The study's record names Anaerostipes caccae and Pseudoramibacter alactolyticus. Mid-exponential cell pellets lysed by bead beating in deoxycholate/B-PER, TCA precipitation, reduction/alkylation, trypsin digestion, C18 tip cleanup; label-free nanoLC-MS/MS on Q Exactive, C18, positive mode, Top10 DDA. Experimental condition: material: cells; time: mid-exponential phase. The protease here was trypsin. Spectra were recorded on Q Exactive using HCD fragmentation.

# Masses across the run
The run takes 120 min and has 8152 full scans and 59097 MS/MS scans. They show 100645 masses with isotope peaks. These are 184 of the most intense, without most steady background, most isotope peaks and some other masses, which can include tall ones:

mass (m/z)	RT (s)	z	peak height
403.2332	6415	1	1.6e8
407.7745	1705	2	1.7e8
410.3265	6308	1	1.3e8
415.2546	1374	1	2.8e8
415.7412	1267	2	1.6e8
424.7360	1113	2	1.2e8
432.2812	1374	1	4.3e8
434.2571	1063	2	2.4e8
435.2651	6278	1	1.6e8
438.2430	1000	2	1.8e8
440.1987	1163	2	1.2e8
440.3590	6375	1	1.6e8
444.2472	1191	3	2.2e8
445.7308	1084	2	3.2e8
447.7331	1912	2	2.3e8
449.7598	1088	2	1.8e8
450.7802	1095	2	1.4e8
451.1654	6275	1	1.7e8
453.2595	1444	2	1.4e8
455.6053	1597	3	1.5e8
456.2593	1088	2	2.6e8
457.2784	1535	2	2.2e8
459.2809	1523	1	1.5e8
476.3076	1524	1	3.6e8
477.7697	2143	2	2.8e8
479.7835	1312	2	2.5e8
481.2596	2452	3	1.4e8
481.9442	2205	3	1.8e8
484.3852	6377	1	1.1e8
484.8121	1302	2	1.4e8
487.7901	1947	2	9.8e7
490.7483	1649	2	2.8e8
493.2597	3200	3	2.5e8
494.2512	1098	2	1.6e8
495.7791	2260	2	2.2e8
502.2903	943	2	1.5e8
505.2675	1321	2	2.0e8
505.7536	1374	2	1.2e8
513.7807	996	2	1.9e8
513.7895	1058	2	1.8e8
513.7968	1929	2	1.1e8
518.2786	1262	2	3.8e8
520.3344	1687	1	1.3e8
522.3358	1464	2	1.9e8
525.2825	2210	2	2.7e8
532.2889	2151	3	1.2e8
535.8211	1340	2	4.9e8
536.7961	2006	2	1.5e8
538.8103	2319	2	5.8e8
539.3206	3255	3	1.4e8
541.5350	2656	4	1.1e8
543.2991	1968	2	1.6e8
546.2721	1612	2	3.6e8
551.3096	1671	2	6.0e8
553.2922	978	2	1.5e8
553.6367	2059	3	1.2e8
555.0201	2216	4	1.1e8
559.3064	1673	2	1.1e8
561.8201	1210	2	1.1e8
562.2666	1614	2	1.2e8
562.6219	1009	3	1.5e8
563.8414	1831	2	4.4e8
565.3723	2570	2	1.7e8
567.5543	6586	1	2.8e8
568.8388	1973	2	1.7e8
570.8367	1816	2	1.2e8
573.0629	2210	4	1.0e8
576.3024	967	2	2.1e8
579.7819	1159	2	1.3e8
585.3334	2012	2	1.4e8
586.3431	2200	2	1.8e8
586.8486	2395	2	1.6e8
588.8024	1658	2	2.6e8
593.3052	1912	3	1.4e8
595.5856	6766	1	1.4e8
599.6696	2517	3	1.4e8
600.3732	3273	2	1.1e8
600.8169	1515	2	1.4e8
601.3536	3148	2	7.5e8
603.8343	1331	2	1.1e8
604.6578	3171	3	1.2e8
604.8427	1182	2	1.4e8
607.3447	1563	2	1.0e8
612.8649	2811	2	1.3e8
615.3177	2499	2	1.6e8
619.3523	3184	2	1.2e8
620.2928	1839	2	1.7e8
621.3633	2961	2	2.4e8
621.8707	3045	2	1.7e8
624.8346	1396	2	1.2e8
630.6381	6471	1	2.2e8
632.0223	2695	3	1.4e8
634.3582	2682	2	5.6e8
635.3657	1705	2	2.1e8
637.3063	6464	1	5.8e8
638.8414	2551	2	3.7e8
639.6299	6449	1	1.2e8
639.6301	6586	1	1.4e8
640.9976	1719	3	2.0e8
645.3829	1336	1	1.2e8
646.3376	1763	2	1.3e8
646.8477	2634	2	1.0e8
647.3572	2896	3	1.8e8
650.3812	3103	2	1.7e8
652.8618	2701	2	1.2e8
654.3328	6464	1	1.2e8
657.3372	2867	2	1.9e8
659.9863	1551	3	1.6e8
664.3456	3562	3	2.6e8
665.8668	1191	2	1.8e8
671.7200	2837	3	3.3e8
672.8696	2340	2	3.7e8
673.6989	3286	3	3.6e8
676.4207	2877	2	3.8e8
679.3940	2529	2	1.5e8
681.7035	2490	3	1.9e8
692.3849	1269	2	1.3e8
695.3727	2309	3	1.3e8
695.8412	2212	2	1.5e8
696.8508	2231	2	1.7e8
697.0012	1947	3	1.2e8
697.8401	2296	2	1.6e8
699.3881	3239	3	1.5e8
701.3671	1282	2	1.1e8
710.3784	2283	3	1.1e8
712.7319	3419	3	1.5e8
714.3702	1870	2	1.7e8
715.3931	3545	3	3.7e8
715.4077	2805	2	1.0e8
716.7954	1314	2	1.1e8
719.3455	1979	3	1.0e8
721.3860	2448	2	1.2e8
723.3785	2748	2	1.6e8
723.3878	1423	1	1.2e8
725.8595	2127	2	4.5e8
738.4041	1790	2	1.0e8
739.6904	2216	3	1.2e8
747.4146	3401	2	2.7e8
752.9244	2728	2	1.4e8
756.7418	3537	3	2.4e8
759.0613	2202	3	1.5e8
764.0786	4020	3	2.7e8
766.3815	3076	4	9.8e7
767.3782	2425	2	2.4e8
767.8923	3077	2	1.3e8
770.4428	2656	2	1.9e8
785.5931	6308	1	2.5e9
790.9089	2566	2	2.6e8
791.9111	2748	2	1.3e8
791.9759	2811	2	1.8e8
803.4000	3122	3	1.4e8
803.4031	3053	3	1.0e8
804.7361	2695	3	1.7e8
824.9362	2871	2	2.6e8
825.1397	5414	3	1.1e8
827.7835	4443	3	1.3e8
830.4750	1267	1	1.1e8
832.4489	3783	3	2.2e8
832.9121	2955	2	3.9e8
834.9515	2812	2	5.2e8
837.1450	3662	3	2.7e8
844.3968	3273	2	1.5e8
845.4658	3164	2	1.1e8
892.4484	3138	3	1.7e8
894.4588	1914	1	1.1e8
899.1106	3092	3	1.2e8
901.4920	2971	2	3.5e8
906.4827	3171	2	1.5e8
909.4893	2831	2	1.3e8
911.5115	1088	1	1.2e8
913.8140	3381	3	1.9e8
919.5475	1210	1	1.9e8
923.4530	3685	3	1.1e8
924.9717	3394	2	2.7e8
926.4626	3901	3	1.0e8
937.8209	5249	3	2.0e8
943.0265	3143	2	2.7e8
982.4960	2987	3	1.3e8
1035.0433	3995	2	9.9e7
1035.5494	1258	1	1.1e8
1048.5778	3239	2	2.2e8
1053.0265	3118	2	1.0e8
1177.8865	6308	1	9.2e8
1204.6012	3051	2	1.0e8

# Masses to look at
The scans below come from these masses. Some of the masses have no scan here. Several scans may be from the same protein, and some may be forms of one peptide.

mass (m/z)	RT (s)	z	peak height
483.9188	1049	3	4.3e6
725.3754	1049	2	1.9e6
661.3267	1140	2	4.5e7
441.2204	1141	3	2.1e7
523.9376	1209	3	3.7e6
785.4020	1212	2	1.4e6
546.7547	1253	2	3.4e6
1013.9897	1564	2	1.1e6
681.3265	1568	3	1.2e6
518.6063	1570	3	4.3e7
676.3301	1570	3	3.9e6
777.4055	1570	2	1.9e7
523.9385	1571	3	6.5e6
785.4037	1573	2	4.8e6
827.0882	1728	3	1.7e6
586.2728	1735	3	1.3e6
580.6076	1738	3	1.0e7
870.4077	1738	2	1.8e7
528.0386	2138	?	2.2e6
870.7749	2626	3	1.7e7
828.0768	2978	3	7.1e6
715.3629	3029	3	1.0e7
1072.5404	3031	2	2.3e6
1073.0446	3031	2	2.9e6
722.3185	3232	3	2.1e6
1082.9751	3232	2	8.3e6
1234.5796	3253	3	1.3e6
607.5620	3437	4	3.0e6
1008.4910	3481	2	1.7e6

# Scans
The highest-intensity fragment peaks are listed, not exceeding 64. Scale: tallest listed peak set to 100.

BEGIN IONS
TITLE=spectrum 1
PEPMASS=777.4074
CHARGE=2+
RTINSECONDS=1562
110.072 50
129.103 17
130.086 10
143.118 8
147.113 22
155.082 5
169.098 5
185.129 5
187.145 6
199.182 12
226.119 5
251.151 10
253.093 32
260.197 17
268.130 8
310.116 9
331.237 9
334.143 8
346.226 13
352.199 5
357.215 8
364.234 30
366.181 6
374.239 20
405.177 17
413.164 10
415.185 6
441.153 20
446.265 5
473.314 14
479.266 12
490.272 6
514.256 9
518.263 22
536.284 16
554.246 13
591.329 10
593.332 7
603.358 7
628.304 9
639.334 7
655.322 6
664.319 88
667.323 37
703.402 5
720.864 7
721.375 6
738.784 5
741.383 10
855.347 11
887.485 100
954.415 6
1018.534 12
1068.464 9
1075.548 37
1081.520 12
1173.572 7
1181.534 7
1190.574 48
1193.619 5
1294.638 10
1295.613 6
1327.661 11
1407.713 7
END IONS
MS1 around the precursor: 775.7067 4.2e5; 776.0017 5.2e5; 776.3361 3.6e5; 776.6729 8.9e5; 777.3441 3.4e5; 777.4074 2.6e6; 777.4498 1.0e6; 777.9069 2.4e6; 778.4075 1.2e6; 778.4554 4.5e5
Call: LLHDGMPSTEVNLK (firm)
Protein: Rubrerythrin (ANACAC_02855, B0MH93, Anaerostipes caccae)
Matched peaks: {"y1": 147.113, "y2": 260.197, "y3": 374.239, "y4": 473.314, "y6": 703.402, "y8": 887.485, "y9": 1018.534, "y10": 1075.548, "y11": 1190.574, "y12^2+": 664.319, "y13^2+": 720.864, "b3": 364.234, "b4": 479.266, "b5": 536.284, "b6": 667.323, "b13": 1407.713, "y1-18": 129.103, "y1-17": 130.086, "y3-17": 357.215, "y12-18^2+": 655.322, "b3-18": 346.226, "a2": 199.182, "LH internal": 251.151, "HD internal": 253.093, "HDG internal": 310.116, "LHD internal": 366.181, "PSTE internal": 415.185, "HDGM internal": 441.153, "imm. H": 110.072}

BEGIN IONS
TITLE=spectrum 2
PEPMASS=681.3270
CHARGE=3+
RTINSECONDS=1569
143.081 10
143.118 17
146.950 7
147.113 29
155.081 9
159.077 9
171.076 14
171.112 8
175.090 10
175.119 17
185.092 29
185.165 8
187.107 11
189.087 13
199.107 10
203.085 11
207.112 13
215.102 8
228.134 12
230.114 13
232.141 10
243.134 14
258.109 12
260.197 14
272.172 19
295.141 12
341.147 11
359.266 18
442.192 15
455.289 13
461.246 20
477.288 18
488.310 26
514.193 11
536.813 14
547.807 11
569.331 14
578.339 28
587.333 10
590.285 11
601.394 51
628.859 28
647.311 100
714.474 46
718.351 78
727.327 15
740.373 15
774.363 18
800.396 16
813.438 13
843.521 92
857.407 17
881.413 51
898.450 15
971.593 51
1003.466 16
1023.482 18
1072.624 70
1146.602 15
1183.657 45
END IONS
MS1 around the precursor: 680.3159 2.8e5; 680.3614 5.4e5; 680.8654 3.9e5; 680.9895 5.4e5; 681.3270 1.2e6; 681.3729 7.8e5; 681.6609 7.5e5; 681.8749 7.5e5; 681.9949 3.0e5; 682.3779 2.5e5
Call: GTKTEQNLM[+15.9949]AAYAGESQAR (good)
Protein: Rubrerythrin (ANACAC_02855, B0MH93, Anaerostipes caccae)
Matched peaks: {"y1": 175.119, "y4": 461.246, "y5": 590.285, "y6": 647.311, "y7": 718.351, "y8": 881.413, "y10": 1023.482, "b2": 159.077, "AGE internal": 258.109}

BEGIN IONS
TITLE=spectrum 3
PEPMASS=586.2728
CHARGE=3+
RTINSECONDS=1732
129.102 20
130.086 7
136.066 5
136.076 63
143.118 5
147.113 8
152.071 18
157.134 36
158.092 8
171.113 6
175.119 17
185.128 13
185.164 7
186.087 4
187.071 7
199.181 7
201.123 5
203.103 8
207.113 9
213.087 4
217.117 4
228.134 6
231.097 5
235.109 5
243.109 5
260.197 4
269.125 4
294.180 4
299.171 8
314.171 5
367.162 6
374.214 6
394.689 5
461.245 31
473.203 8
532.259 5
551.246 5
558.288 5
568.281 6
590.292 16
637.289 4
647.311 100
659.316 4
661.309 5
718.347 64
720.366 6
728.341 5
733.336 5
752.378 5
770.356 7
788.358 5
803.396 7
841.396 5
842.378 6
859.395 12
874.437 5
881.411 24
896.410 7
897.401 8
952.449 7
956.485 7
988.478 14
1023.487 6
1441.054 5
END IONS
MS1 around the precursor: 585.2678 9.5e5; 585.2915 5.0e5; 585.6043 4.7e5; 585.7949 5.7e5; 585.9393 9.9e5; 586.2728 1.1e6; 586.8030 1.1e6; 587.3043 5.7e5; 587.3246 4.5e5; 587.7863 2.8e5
Call: TEQNLM[+15.9949]AAYAGESQAR with an M+1 precursor (firm)
Protein: Rubrerythrin (ANACAC_02855, B0MH93, Anaerostipes caccae)
Matched peaks: {"y1": 175.119, "y3": 374.214, "y4": 461.245, "y5": 590.292, "y6": 647.311, "y7": 718.347, "y8": 881.411, "y9": 952.449, "y10": 1023.487, "b2": 231.097, "b4": 473.203, "y1-17": 158.092, "b2-18": 213.087, "a2": 203.103, "GE internal": 187.071, "AY-28 internal": 207.113, "NL internal": 228.134, "AY internal": 235.109, "QN internal": 243.109, "imm. Y": 136.076}

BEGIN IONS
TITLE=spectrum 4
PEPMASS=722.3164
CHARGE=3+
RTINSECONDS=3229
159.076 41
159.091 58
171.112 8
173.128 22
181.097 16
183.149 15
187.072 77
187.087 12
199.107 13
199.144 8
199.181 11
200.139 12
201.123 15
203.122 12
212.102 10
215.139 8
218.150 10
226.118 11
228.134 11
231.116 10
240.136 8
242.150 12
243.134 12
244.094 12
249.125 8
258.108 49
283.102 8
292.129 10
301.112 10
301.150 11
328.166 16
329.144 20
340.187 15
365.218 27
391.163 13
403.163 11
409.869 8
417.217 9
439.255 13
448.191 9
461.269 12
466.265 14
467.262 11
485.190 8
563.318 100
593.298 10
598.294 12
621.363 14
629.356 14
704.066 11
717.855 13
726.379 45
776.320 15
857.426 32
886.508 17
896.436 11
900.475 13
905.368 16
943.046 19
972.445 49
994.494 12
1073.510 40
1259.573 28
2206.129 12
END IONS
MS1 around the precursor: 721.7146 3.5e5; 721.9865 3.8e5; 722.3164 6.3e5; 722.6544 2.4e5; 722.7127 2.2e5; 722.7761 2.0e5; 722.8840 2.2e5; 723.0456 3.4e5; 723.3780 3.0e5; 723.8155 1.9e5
Call: DAAAGENFEWTDMYPTFAK with an M+1 precursor (firm)
Protein: Rubrerythrin (ANACAC_02855, B0MH93, Anaerostipes caccae)
Matched peaks: {"y2": 218.150, "y3": 365.218, "y4": 466.265, "y5": 563.318, "y6": 726.379, "y7": 857.426, "y8": 972.445, "y10": 1259.573, "b2": 187.072, "b3": 258.108, "b4": 329.144, "b8": 776.320, "b9": 905.368, "y2-18": 200.139, "y2-17": 201.123, "a2": 159.076, "a4": 301.150, "PT-28 internal": 171.112, "PT-18 internal": 181.097, "PT internal": 199.107, "EN internal": 244.094, "TF internal": 249.125, "GEN-18 internal": 283.102, "GEN internal": 301.112, "ENF internal": 391.163, "WTD internal": 403.163, "imm. W": 159.091}

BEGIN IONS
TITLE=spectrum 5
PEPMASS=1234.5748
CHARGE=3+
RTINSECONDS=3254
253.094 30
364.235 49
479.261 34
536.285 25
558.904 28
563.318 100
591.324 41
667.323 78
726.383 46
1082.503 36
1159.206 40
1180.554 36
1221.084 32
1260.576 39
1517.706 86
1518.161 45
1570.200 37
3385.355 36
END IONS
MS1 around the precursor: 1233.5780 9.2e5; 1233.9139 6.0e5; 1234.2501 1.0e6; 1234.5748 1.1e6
Call: LLHDGMPSTEVNLKDAAAGEN[+0.9840]FEWTDMYPTFAK with an M+2 precursor (fair) or LLHDGMPSTEVN[+0.9840]LKDAAAGENFEWTDMYPTFAK with an M+2 precursor (speculative)
Protein: Rubrerythrin (ANACAC_02855, B0MH93, Anaerostipes caccae)
Matched peaks, assuming the first: {"y5": 563.318, "y6": 726.383, "y22^2+": 1260.576, "b3": 364.235, "b4": 479.261, "b5": 536.285, "b6": 667.323, "b11": 1180.554, "b23^2+": 1221.084, "HD internal": 253.094}

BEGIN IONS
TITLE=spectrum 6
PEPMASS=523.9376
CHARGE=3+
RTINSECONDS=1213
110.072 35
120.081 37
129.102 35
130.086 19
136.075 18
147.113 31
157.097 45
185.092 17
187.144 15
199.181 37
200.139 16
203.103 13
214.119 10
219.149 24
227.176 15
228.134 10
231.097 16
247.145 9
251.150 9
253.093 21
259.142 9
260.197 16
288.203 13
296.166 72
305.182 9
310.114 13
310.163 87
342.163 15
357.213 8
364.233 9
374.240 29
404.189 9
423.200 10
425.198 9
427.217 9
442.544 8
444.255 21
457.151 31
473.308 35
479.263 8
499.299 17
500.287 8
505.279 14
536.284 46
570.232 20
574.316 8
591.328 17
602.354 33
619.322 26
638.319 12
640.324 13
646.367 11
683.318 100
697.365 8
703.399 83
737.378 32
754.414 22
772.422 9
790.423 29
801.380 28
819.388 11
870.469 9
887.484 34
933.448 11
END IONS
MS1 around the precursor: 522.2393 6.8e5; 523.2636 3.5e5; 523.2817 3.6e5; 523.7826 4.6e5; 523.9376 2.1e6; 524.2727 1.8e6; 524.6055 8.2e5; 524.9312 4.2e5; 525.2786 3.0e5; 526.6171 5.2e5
Against scan 1, this peptide measures about 15.99 Da heavier. Shared peaks include scan 1's b4, b5, y1, y2, y3, y4, y6 and y8. Moved by the same mass: scan 1's b6 to 683.318.
Call: LLHDGM[+15.9949]PSTEVNLK (firm)
Protein: Rubrerythrin (ANACAC_02855, B0MH93, Anaerostipes caccae)
Matched peaks: {"y1": 147.113, "y2": 260.197, "y3": 374.240, "y4": 473.308, "y5": 602.354, "y6": 703.399, "y8": 887.484, "b2": 227.176, "b3": 364.233, "b4": 479.263, "b5": 536.284, "b6": 683.318, "b6^2+": 342.163, "y1-18": 129.102, "y1-17": 130.086, "y3-17": 357.213, "y7-18": 772.422, "b6-64": 619.322, "b8-18^2+": 425.198, "a2": 199.181, "PS-28 internal": 157.097, "PS internal": 185.092, "NL-28 internal": 200.139, "TE-28 internal": 203.103, "VN internal": 214.119, "NL internal": 228.134, "TE internal": 231.097, "LH internal": 251.150, "HD internal": 253.093, "HDG internal": 310.114, "LHDG internal": 423.200, "HDGM[+15.9949] internal": 457.151, "imm. H": 110.072}

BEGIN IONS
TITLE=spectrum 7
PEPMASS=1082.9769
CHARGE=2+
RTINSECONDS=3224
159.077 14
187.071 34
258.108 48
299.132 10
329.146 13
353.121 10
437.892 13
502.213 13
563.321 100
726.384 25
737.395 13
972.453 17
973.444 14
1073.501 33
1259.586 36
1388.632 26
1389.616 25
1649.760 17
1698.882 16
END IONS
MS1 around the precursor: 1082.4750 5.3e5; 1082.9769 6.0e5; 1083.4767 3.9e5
Call: DAAAGENFEWTDMYPTFAK with an M+1 precursor (firm)
Protein: Rubrerythrin (ANACAC_02855, B0MH93, Anaerostipes caccae)
Matched peaks: {"y5": 563.321, "y6": 726.384, "y8": 972.453, "y9": 1073.501, "y10": 1259.586, "y11": 1388.632, "y13": 1649.760, "b2": 187.071, "b3": 258.108, "b4": 329.146, "a2": 159.077}

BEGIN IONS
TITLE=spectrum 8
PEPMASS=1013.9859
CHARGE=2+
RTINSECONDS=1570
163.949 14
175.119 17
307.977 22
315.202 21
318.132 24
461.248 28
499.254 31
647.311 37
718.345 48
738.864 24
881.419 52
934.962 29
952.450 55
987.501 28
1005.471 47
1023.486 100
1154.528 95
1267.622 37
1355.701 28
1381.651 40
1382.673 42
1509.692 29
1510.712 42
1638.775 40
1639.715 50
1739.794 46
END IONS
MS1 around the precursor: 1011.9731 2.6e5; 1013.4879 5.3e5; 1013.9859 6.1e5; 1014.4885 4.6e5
Call: GTKTEQNLMAAYAGESQAR with an M+1 precursor (firm)
Protein: Rubrerythrin (ANACAC_02855, B0MH93, Anaerostipes caccae)
Matched peaks: {"y1": 175.119, "y4": 461.248, "y6": 647.311, "y7": 718.345, "y8": 881.419, "y9": 952.450, "y10": 1023.486, "y11": 1154.528, "y12": 1267.622, "y13": 1381.651, "y14": 1509.692, "y15": 1638.775, "y16": 1739.794, "y10-18": 1005.471, "b5-18": 499.254}

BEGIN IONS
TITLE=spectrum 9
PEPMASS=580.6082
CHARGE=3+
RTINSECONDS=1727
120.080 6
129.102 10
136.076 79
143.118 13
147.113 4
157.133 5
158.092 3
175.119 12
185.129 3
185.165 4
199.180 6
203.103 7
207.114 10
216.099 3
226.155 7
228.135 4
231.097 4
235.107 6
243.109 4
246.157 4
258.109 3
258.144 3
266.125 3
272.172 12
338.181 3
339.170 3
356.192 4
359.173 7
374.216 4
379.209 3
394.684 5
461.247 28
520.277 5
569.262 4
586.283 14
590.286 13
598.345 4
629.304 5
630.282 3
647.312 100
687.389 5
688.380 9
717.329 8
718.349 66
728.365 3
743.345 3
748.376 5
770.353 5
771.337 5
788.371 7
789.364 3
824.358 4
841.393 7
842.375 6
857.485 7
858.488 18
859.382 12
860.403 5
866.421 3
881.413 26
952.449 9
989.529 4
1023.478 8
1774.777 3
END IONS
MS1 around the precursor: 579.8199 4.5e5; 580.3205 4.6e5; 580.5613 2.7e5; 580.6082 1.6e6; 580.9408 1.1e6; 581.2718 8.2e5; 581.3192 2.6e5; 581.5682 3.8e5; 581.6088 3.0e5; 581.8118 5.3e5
Relative to scan 2, the neutral mass is about 302.16 Da lighter. The peaks in common include that scan's y1, y4, y5, y6, y7, y8 and y10.
Call: TEQNLMAAYAGESQAR (firm)
Protein: Rubrerythrin (ANACAC_02855, B0MH93, Anaerostipes caccae)
Matched peaks: {"y1": 175.119, "y2": 246.157, "y3": 374.216, "y4": 461.247, "y5": 590.286, "y6": 647.312, "y7": 718.349, "y8": 881.413, "y9": 952.449, "y10": 1023.478, "b2": 231.097, "b5": 586.283, "b6": 717.329, "b7": 788.371, "y1-17": 158.092, "y6-18": 629.304, "y6-17": 630.282, "b5-17": 569.262, "b7-18": 770.353, "b7-17": 771.337, "b8-18": 841.393, "b8-17": 842.375, "a2": 203.103, "AY-28 internal": 207.114, "SQ internal": 216.099, "NL internal": 228.135, "AY internal": 235.107, "QN internal": 243.109, "EQ internal": 258.109, "QNL internal": 356.192, "NLM internal": 359.173, "imm. Y": 136.076}

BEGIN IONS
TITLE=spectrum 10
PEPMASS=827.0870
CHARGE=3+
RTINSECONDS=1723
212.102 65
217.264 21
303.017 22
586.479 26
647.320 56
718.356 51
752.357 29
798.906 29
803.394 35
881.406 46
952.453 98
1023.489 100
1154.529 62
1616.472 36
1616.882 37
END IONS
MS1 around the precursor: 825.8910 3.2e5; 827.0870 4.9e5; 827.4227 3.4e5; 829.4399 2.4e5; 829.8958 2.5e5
Call: PNLKGTKTEQNLMAAYAGESQAR with an M+1 precursor (good)
Protein: Rubrerythrin (ANACAC_02855, B0MH93, Anaerostipes caccae)
Matched peaks: {"y6": 647.320, "y7": 718.356, "y8": 881.406, "y9": 952.453, "y10": 1023.489, "y11": 1154.529, "b2": 212.102}

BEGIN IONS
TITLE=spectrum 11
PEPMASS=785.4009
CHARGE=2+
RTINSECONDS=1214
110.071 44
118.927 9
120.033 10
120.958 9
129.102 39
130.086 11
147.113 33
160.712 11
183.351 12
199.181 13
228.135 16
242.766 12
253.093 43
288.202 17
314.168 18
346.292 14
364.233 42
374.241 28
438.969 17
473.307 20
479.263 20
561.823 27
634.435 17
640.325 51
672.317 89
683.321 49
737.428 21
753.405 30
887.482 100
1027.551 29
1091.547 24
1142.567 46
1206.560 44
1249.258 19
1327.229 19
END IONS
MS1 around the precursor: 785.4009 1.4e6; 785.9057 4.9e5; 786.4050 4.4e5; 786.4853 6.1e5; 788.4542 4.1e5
Same neutral mass as scan 6, in a different charge state and at about the same time. Recurring here: that scan's b3, b4, b6, y1, y3, y4 and y8.
Call: LLHDGM[+15.9949]PSTEVNLK (firm)
Protein: Rubrerythrin (ANACAC_02855, B0MH93, Anaerostipes caccae)
Matched peaks: {"y1": 147.113, "y3": 374.241, "y4": 473.307, "y8": 887.482, "y10": 1091.547, "y11": 1206.560, "y12^2+": 672.317, "b3": 364.233, "b4": 479.263, "b6": 683.321, "y1-18": 129.102, "y1-17": 130.086, "y11-64": 1142.567, "a2": 199.181, "precursor-64^2+": 753.405, "NL internal": 228.135, "HD internal": 253.093, "imm. H": 110.071}

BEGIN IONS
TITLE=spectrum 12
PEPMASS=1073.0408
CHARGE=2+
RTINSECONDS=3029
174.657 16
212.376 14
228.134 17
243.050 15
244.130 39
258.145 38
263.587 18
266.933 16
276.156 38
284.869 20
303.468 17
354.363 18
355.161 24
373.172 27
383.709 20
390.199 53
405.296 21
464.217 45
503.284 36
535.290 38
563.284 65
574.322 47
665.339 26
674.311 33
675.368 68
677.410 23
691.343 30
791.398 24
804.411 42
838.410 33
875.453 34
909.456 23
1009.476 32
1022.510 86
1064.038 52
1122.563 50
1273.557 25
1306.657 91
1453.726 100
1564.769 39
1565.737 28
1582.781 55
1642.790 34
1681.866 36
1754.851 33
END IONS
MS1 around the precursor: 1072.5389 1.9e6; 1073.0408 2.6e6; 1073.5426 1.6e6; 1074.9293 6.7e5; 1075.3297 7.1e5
Call: KDGYVQFGNIFAETALNEK with an M+1 precursor (firm)
Protein: Rubrerythrin (ANACAC_02855, B0MH93, Anaerostipes caccae)
Matched peaks: {"y2": 276.156, "y3": 390.199, "y4": 503.284, "y5": 574.322, "y6": 675.368, "y7": 804.411, "y8": 875.453, "y9": 1022.510, "y12": 1306.657, "y13": 1453.726, "y14^2+": 791.398, "b2": 244.130, "b4": 464.217, "b5": 563.284, "b6": 691.343, "b7": 838.410, "b9": 1009.476, "b10": 1122.563, "y2-18": 258.145, "y3-17": 373.172, "y14-17": 1564.769, "b6-17": 674.311, "a5": 535.290, "VQ internal": 228.134}

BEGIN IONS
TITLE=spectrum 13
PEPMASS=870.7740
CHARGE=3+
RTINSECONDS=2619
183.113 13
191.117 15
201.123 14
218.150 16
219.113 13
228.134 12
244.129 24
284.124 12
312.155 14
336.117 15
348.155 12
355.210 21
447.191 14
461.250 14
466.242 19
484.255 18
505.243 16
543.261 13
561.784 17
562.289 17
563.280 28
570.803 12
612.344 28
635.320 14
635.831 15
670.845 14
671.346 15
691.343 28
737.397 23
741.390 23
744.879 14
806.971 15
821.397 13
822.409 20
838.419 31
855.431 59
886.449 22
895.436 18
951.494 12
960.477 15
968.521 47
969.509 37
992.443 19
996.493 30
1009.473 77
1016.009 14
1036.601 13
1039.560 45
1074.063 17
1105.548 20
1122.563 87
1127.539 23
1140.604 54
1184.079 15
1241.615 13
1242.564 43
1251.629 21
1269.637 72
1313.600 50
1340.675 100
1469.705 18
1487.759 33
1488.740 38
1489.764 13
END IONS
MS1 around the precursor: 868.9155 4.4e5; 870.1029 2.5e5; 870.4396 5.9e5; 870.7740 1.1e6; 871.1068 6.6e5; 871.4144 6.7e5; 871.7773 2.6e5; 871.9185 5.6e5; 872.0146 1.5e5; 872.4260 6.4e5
Call: KDGYVQFGNIFAETALNEKEHAK with an M+1 precursor (firm)
Protein: Rubrerythrin (ANACAC_02855, B0MH93, Anaerostipes caccae)
Matched peaks: {"y2": 218.150, "y3": 355.210, "y4": 484.255, "y5": 612.344, "y6": 741.390, "y7": 855.431, "y8": 968.521, "y9": 1039.560, "y10": 1140.604, "y10^2+": 570.803, "y13": 1487.759, "y16^2+": 886.449, "b2": 244.129, "b5": 563.280, "b6": 691.343, "b7": 838.419, "b8": 895.436, "b9": 1009.473, "b9^2+": 505.243, "b10": 1122.563, "b10^2+": 561.784, "b11": 1269.637, "b11^2+": 635.320, "b12": 1340.675, "b12^2+": 670.845, "b13": 1469.705, "b15^2+": 821.397, "y2-17": 201.123, "y4-18": 466.242, "y8-17": 951.494, "y10-17^2+": 562.289, "b3-17": 284.124, "b4-17": 447.191, "b9-17": 992.443, "b10-17": 1105.548, "b11-18": 1251.629, "FA-28 internal": 191.117, "FA internal": 219.113, "VQ internal": 228.134, "DGY internal": 336.117, "FAE internal": 348.155, "b12^2+ isotope": 671.346}

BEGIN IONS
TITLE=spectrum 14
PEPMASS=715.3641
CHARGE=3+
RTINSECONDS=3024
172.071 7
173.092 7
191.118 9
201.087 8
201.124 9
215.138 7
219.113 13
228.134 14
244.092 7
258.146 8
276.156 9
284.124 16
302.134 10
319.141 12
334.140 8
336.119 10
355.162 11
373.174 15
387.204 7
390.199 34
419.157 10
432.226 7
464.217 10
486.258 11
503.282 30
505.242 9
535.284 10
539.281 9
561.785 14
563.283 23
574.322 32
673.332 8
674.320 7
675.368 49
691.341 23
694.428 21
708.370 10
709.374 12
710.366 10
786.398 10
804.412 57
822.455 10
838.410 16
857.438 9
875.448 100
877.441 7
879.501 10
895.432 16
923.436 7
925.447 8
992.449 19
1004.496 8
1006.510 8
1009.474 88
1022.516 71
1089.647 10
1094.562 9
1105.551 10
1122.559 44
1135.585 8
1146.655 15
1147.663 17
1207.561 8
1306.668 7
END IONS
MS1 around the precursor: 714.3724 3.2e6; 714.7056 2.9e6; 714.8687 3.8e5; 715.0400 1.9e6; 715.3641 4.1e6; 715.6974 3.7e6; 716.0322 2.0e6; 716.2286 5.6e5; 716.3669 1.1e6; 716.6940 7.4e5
Call: KDGYVQFGNIFAETALNEK (firm)
Protein: Rubrerythrin (ANACAC_02855, B0MH93, Anaerostipes caccae)
Matched peaks: {"y2": 276.156, "y3": 390.199, "y4": 503.282, "y5": 574.322, "y6": 675.368, "y7": 804.412, "y8": 875.448, "y9": 1022.516, "y12": 1306.668, "b4": 464.217, "b5": 563.283, "b6": 691.341, "b7": 838.410, "b8": 895.432, "b9": 1009.474, "b9^2+": 505.242, "b10": 1122.559, "b10^2+": 561.785, "y2-18": 258.146, "y3-17": 373.174, "y4-17": 486.258, "y7-18": 786.398, "y8-18": 857.438, "b3-17": 284.124, "b6-18": 673.332, "b6-17": 674.320, "b9-17": 992.449, "a5": 535.284, "a10": 1094.562, "GN internal": 172.071, "TA internal": 173.092, "FA-28 internal": 191.118, "AE internal": 201.087, "FA internal": 219.113, "VQ internal": 228.134, "NE internal": 244.092, "AET internal": 302.134, "FGN internal": 319.141, "DGY internal": 336.119, "VQFG internal": 432.226}

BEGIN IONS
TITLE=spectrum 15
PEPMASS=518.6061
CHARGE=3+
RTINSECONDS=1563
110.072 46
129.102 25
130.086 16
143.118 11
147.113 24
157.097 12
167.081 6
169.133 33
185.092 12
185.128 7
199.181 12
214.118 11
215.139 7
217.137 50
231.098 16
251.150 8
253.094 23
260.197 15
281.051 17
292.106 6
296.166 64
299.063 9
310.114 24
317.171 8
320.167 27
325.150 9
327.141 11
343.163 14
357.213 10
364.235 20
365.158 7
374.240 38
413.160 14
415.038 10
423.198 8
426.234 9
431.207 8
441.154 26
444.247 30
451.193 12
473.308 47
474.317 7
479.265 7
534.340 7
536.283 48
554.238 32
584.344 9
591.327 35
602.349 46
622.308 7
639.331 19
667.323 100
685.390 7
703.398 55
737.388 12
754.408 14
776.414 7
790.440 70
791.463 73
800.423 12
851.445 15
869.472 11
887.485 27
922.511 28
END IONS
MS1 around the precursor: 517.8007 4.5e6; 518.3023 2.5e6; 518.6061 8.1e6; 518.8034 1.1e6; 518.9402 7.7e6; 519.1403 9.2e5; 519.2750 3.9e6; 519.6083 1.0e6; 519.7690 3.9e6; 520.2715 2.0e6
Same neutral mass as scan 1, in a different charge state and at about the same time. Shared peaks include scan 1's b5, b6, y1, y2, y3, y4, y6 and y8.
Call: LLHDGMPSTEVNLK (firm)
Protein: Rubrerythrin (ANACAC_02855, B0MH93, Anaerostipes caccae)
Matched peaks: {"y1": 147.113, "y2": 260.197, "y3": 374.240, "y4": 473.308, "y5": 602.349, "y6": 703.398, "y7": 790.440, "y8": 887.485, "y8^2+": 444.247, "b3": 364.235, "b4": 479.265, "b5": 536.283, "b6": 667.323, "y1-18": 129.102, "y1-17": 130.086, "y3-17": 357.213, "y5-18": 584.344, "y6-18": 685.390, "y8-18": 869.472, "a2": 199.181, "a6": 639.331, "PS-28 internal": 157.097, "PS-18 internal": 167.081, "PS internal": 185.092, "VN internal": 214.118, "TE internal": 231.098, "LH internal": 251.150, "HD internal": 253.094, "HDG internal": 310.114, "EVN-18 internal": 325.150, "EVN internal": 343.163, "LHDG internal": 423.198, "HDGM internal": 441.154, "imm. H": 110.072}

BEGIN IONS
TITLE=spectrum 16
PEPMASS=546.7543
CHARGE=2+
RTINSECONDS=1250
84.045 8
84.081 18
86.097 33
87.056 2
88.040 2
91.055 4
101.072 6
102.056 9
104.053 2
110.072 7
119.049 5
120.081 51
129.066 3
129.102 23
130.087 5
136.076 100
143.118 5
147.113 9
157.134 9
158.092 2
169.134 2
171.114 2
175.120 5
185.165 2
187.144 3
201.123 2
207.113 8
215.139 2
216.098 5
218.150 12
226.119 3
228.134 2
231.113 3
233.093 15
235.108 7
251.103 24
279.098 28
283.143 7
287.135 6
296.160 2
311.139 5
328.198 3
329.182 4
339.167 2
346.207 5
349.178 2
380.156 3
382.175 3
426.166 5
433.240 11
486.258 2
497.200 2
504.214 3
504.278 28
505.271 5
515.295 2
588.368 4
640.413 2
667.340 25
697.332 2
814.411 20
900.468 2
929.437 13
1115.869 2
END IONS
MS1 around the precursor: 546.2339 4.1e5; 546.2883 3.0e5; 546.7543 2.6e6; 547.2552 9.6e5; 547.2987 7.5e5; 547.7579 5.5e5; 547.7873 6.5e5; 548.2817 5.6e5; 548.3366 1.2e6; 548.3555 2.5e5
Call: YDFYASQAK (firm)
Protein: Rubrerythrin (ANACAC_02855, B0MH93, Anaerostipes caccae)
Matched peaks: {"y1": 147.113, "y2": 218.150, "y3": 346.207, "y4": 433.240, "y5": 504.278, "y6": 667.340, "y7": 814.411, "y8": 929.437, "b2": 279.098, "b3": 426.166, "y1-18": 129.102, "y1-17": 130.087, "y2-17": 201.123, "y3-18": 328.198, "y3-17": 329.182, "a2": 251.103, "YA-28 internal": 207.113, "SQ internal": 216.098, "YA internal": 235.108, "FY-28 internal": 283.143, "ASQ internal": 287.135, "FY internal": 311.139, "FYA internal": 382.175, "DFYA internal": 497.200, "imm. Q-17": 84.045, "imm. K-17": 84.081, "imm. D": 88.040, "imm. Q": 101.072, "imm. F": 120.081, "imm. Y": 136.076}

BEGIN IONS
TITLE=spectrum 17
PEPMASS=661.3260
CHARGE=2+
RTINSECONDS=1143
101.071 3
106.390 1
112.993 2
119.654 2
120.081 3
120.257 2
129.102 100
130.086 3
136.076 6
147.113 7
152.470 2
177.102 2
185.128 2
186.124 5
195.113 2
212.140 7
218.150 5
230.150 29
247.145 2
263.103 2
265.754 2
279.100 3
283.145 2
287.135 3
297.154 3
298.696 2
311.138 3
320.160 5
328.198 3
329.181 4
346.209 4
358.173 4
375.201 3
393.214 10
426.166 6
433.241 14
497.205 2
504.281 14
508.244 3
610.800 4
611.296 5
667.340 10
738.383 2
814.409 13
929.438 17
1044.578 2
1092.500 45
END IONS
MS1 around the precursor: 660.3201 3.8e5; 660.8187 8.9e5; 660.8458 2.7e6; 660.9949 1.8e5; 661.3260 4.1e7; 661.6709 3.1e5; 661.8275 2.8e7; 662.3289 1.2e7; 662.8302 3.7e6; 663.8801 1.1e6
Relative to scan 16, the neutral mass is about 229.14 Da heavier. Recurring here: that scan's y1, y2, y3, y4, y5, y6, y7 and y8. Moved by the same mass: that scan's b2 to 508.244 (b4 here).
Call: TKYDFYASQAK (firm)
Protein: Rubrerythrin (ANACAC_02855, B0MH93, Anaerostipes caccae)
Matched peaks: {"y1": 147.113, "y2": 218.150, "y3": 346.209, "y4": 433.241, "y5": 504.281, "y6": 667.340, "y7": 814.409, "y8": 929.438, "y9": 1092.500, "y10^2+": 610.800, "b2": 230.150, "b3": 393.214, "b4": 508.244, "y1-18": 129.102, "y1-17": 130.086, "y3-18": 328.198, "y3-17": 329.181, "b2-18": 212.140, "b3-18": 375.201, "DF internal": 263.103, "YD internal": 279.100, "FY-28 internal": 283.145, "ASQ internal": 287.135, "FY internal": 311.138, "ASQA internal": 358.173, "YDF internal": 426.166, "DFYA internal": 497.205, "imm. Q": 101.071, "imm. F": 120.081, "imm. Y": 136.076}

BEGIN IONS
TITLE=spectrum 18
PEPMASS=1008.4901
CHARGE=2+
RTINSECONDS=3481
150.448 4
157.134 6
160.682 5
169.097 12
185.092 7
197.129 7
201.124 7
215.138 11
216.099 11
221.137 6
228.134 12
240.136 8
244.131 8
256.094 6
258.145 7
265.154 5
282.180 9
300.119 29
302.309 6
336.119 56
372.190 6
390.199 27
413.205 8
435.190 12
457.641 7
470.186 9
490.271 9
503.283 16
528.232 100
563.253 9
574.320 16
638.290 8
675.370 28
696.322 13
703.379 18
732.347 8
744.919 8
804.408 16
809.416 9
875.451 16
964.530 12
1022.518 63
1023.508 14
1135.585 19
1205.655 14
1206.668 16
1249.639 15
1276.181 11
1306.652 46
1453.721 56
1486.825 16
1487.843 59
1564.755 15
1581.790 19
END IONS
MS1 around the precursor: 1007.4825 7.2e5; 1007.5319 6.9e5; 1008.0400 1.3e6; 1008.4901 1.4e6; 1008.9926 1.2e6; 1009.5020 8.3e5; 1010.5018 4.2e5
Compared with scan 14, the neutral mass is about 128.10 Da lighter. Shared peaks include that scan's y3, y4, y5, y6, y7, y8, y9 and y12. Shifted by that mass: that scan's b4 to 336.119 (b3 here).
Call: DGYVQFGNIFAETALNEK (firm)
Protein: Rubrerythrin (ANACAC_02855, B0MH93, Anaerostipes caccae)
Matched peaks: {"y3": 390.199, "y4": 503.283, "y5": 574.320, "y6": 675.370, "y7": 804.408, "y8": 875.451, "y9": 1022.518, "y10": 1135.585, "y11": 1249.639, "y12": 1306.652, "y13": 1453.721, "y14": 1581.790, "b3": 336.119, "b4": 435.190, "b5": 563.253, "y2-18": 258.145, "y3-18": 372.190, "y14-17": 1564.755, "VQ internal": 228.134}

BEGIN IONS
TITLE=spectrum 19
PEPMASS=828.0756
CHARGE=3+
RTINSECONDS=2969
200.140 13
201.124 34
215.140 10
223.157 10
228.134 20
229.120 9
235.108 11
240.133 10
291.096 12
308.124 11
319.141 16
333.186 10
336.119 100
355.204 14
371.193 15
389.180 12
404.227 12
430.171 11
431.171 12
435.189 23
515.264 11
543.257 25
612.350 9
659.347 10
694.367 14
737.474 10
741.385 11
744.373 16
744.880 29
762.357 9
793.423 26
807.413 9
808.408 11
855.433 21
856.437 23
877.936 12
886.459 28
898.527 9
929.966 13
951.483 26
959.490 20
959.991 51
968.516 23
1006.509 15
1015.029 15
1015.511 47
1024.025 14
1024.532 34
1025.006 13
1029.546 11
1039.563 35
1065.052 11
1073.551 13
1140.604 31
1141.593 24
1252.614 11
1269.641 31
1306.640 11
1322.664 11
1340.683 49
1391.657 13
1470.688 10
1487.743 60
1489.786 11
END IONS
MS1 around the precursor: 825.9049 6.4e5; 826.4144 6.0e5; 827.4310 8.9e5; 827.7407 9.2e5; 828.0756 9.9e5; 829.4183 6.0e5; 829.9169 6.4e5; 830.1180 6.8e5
Call: DGYVQFGNIFAETALNEKEHAK with an M+1 precursor (firm)
Protein: Rubrerythrin (ANACAC_02855, B0MH93, Anaerostipes caccae)
Matched peaks: {"y3": 355.204, "y5": 612.350, "y6": 741.385, "y6^2+": 371.193, "y7": 855.433, "y8": 968.516, "y9": 1039.563, "y10": 1140.604, "y11": 1269.641, "y12": 1340.683, "y13": 1487.743, "y13^2+": 744.373, "y16^2+": 886.459, "y17^2+": 959.991, "y18^2+": 1024.025, "y19^2+": 1073.551, "b3": 336.119, "b4": 435.189, "y2-18": 200.140, "y2-17": 201.124, "y8-17": 951.483, "y11-17": 1252.614, "y12-18": 1322.664, "y16-17^2+": 877.936, "y18-18^2+": 1015.029, "y18-17^2+": 1015.511, "y19-17^2+": 1065.052, "a3": 308.124, "VQ internal": 228.134, "FGN internal": 319.141, "y13^2+ isotope": 744.880, "y7 isotope": 856.437, "y18^2+ isotope": 1024.532}

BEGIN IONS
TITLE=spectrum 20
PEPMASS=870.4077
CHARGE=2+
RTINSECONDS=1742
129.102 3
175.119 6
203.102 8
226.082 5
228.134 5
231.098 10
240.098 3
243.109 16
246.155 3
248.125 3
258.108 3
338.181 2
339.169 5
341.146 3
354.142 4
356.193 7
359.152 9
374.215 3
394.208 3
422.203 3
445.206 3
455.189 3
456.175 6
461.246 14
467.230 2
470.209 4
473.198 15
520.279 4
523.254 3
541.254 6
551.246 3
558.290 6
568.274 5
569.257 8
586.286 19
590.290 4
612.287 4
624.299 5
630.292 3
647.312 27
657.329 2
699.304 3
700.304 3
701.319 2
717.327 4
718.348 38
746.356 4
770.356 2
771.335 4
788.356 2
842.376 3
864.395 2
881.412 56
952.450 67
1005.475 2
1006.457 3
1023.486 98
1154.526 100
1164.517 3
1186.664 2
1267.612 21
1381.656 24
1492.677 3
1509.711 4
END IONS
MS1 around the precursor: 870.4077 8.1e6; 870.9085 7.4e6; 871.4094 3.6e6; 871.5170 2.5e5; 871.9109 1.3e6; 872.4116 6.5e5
The same neutral mass as scan 9, in a different charge state and at about the same time. Shared peaks include that scan's y3, y4, y5, y6, y7, y8, y9 and y10.
Call: TEQNLMAAYAGESQAR (firm)
Protein: Rubrerythrin (ANACAC_02855, B0MH93, Anaerostipes caccae)
Matched peaks: {"y1": 175.119, "y2": 246.155, "y3": 374.215, "y4": 461.246, "y5": 590.290, "y6": 647.312, "y7": 718.348, "y8": 881.412, "y9": 952.450, "y10": 1023.486, "y11": 1154.526, "y12": 1267.612, "y13": 1381.656, "y14": 1509.711, "b2": 231.098, "b3": 359.152, "b4": 473.198, "b5": 586.286, "b6": 717.327, "b7": 788.356, "y6-17": 630.292, "y7-17": 701.319, "y8-17": 864.395, "y10-18": 1005.475, "y10-17": 1006.457, "y14-17": 1492.677, "y14-18^2+": 746.356, "b3-18": 341.146, "b4-18": 455.189, "b4-17": 456.175, "b5-18": 568.274, "b5-17": 569.257, "b6-18": 699.304, "b6-17": 700.304, "b7-18": 770.356, "b7-17": 771.335, "b8-17": 842.376, "a2": 203.102, "a4": 445.206, "a5": 558.290, "NL internal": 228.134, "EQ-18 internal": 240.098, "QN internal": 243.109, "EQ internal": 258.108, "QNL internal": 356.193}

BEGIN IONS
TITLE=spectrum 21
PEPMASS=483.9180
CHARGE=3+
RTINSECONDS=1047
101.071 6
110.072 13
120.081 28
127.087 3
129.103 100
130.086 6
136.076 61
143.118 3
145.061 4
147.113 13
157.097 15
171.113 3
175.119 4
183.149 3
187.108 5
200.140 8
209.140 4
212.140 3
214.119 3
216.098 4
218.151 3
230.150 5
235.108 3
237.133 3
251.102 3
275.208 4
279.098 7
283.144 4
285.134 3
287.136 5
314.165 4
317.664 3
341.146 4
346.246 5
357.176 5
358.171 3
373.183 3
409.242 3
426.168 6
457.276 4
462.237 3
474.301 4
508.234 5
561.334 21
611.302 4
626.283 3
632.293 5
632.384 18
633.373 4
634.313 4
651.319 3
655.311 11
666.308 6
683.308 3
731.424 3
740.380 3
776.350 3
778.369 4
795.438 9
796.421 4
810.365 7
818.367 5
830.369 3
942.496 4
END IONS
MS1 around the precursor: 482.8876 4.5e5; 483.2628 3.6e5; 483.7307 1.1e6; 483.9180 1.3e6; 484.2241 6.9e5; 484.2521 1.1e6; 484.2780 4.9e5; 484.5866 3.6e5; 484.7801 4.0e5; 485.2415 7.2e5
Relative to scan 17, the neutral mass is about 128.09 Da heavier. Recurring here: that scan's b2, b4 and y1. Shifted by that mass: scan 17's y2 to 346.246 (y3 here), y3 to 474.301 (y4 here), y4 to 561.334 (y5 here), y5 to 632.384 (y6 here), y6 to 795.438 (y7 here).
Call: TKYDFYASQAKK (firm)
Protein: Rubrerythrin (ANACAC_02855, B0MH93, Anaerostipes caccae)
Matched peaks: {"y1": 147.113, "y2": 275.208, "y3": 346.246, "y4": 474.301, "y5": 561.334, "y6": 632.384, "y7": 795.438, "y8": 942.496, "b2": 230.150, "b4": 508.234, "b5": 655.311, "b6": 818.367, "y1-18": 129.103, "y1-17": 130.086, "y4-17": 457.276, "b2-18": 212.140, "AK internal": 200.140, "SQ internal": 216.098, "YA internal": 235.108, "YD-28 internal": 251.102, "YD internal": 279.098, "ASQ internal": 287.136, "ASQA internal": 358.171, "YDF internal": 426.168, "imm. Q": 101.071, "imm. F": 120.081, "imm. Y": 136.076}

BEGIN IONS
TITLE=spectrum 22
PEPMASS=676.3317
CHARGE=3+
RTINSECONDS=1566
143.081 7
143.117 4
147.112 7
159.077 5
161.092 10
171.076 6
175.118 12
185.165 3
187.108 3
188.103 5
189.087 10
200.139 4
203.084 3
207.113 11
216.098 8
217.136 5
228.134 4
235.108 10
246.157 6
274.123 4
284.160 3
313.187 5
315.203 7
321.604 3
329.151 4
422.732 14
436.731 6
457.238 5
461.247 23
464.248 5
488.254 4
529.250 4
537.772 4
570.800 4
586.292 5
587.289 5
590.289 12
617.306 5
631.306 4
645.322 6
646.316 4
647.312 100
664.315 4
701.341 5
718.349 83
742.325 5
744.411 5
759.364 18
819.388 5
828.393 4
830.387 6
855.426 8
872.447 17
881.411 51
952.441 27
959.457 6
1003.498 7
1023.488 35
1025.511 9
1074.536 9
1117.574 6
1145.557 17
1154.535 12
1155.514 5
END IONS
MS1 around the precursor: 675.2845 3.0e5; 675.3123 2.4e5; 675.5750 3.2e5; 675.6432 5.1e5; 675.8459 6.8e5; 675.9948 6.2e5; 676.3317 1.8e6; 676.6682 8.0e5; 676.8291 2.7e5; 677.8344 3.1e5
Call: GTKTEQNLMAAYAGESQAR with an M+1 precursor (firm)
Protein: Rubrerythrin (ANACAC_02855, B0MH93, Anaerostipes caccae)
Matched peaks: {"y1": 175.118, "y2": 246.157, "y4": 461.247, "y5": 590.289, "y6": 647.312, "y7": 718.349, "y8": 881.411, "y9": 952.441, "y10": 1023.488, "y11": 1154.535, "b2": 159.077, "b6": 645.322, "b7": 759.364, "b8": 872.447, "b8^2+": 436.731, "b9": 1003.498, "b10": 1074.536, "b10^2+": 537.772, "b11": 1145.557, "b8-17": 855.426, "b10-17^2+": 529.250, "a11": 1117.574, "AA internal": 143.081, "SQ-28 internal": 188.103, "NL-28 internal": 200.139, "MA internal": 203.084, "AY-28 internal": 207.113, "SQ internal": 216.098, "NL internal": 228.134, "AY internal": 235.108, "MAA internal": 274.123}

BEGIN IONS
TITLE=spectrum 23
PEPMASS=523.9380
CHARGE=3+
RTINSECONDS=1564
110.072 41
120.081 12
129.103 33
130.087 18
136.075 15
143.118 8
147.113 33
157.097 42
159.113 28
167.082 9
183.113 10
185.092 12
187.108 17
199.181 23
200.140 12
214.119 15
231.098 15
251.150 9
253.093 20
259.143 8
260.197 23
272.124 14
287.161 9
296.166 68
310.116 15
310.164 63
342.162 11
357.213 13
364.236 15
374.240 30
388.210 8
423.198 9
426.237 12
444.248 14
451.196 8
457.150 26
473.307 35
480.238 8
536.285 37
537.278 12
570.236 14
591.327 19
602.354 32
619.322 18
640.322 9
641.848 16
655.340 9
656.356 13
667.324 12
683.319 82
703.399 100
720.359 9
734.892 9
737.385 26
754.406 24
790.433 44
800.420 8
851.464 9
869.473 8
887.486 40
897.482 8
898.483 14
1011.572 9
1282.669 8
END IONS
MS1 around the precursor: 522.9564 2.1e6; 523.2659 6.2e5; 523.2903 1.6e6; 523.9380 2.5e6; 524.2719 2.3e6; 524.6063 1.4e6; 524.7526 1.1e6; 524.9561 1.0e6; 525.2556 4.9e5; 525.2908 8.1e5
Same precursor as scan 6, but 6 min later. Shared peaks include scan 6's b6^2+, y1, y2, y3, y4, y5, y6 and y8.
Call: LLHDGM[+15.9949]PSTEVNLK (firm)
Protein: Rubrerythrin (ANACAC_02855, B0MH93, Anaerostipes caccae)
Matched peaks: {"y1": 147.113, "y2": 260.197, "y3": 374.240, "y4": 473.307, "y5": 602.354, "y6": 703.399, "y7": 790.433, "y8": 887.486, "y8^2+": 444.248, "b3": 364.236, "b5": 536.285, "b6": 683.319, "b6^2+": 342.162, "y1-18": 129.103, "y1-17": 130.087, "y3-17": 357.213, "y8-18": 869.473, "b6-64": 619.322, "a2": 199.181, "PS-28 internal": 157.097, "PS-18 internal": 167.082, "PS internal": 185.092, "VN internal": 214.119, "TE internal": 231.098, "LH internal": 251.150, "HD internal": 253.093, "HDG internal": 310.116, "LHDG internal": 423.198, "HDGM[+15.9949] internal": 457.150, "imm. H": 110.072}

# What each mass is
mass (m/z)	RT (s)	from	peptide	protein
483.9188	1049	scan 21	TKYDFYASQAKK	Rubrerythrin (B0MH93)
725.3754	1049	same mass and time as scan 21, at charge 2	TKYDFYASQAKK	Rubrerythrin (B0MH93)
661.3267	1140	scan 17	TKYDFYASQAK	Rubrerythrin (B0MH93)
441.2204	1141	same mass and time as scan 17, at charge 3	TKYDFYASQAK	Rubrerythrin (B0MH93)
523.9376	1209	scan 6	LLHDGM[+15.9949]PSTEVNLK	Rubrerythrin (B0MH93)
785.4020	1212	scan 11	LLHDGM[+15.9949]PSTEVNLK	Rubrerythrin (B0MH93)
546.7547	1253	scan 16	YDFYASQAK	Rubrerythrin (B0MH93)
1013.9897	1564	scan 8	GTKTEQNLMAAYAGESQAR with an M+1 precursor	Rubrerythrin (B0MH93)
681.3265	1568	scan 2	GTKTEQNLM[+15.9949]AAYAGESQAR	Rubrerythrin (B0MH93)
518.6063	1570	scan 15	LLHDGMPSTEVNLK	Rubrerythrin (B0MH93)
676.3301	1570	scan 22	GTKTEQNLMAAYAGESQAR with an M+1 precursor	Rubrerythrin (B0MH93)
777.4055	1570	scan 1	LLHDGMPSTEVNLK	Rubrerythrin (B0MH93)
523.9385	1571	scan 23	LLHDGM[+15.9949]PSTEVNLK	Rubrerythrin (B0MH93)
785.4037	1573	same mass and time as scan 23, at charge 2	LLHDGM[+15.9949]PSTEVNLK	Rubrerythrin (B0MH93)
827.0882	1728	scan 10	PNLKGTKTEQNLMAAYAGESQAR with an M+1 precursor	Rubrerythrin (B0MH93)
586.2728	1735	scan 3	TEQNLM[+15.9949]AAYAGESQAR with an M+1 precursor	Rubrerythrin (B0MH93)
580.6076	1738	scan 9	TEQNLMAAYAGESQAR	Rubrerythrin (B0MH93)
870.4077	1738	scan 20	TEQNLMAAYAGESQAR	Rubrerythrin (B0MH93)
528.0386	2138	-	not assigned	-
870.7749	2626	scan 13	KDGYVQFGNIFAETALNEKEHAK with an M+1 precursor	Rubrerythrin (B0MH93)
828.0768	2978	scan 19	DGYVQFGNIFAETALNEKEHAK with an M+1 precursor	Rubrerythrin (B0MH93)
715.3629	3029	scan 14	KDGYVQFGNIFAETALNEK	Rubrerythrin (B0MH93)
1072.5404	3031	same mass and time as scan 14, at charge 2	KDGYVQFGNIFAETALNEK	Rubrerythrin (B0MH93)
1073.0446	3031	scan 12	KDGYVQFGNIFAETALNEK with an M+1 precursor	Rubrerythrin (B0MH93)
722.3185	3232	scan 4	DAAAGENFEWTDMYPTFAK with an M+1 precursor	Rubrerythrin (B0MH93)
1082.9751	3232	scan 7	DAAAGENFEWTDMYPTFAK with an M+1 precursor	Rubrerythrin (B0MH93)
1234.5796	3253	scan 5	LLHDGMPSTEVNLKDAAAGEN[+0.9840]FEWTDMYPTFAK with an M+2 precursor (uncertain)	Rubrerythrin (B0MH93)
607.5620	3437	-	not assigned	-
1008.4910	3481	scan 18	DGYVQFGNIFAETALNEK	Rubrerythrin (B0MH93)

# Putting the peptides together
- Scans 1, 2, 3, 4, 5, 6, 7, 8, 9, 10, 11, 12, 13, 14, 15, 16, 17, 18, 19, 20, 21, 22 and 23: 13 peptides of Rubrerythrin (ANACAC_02855, B0MH93, Anaerostipes caccae). These scans cover residues 2-58 and 63-95 of its 179 residues.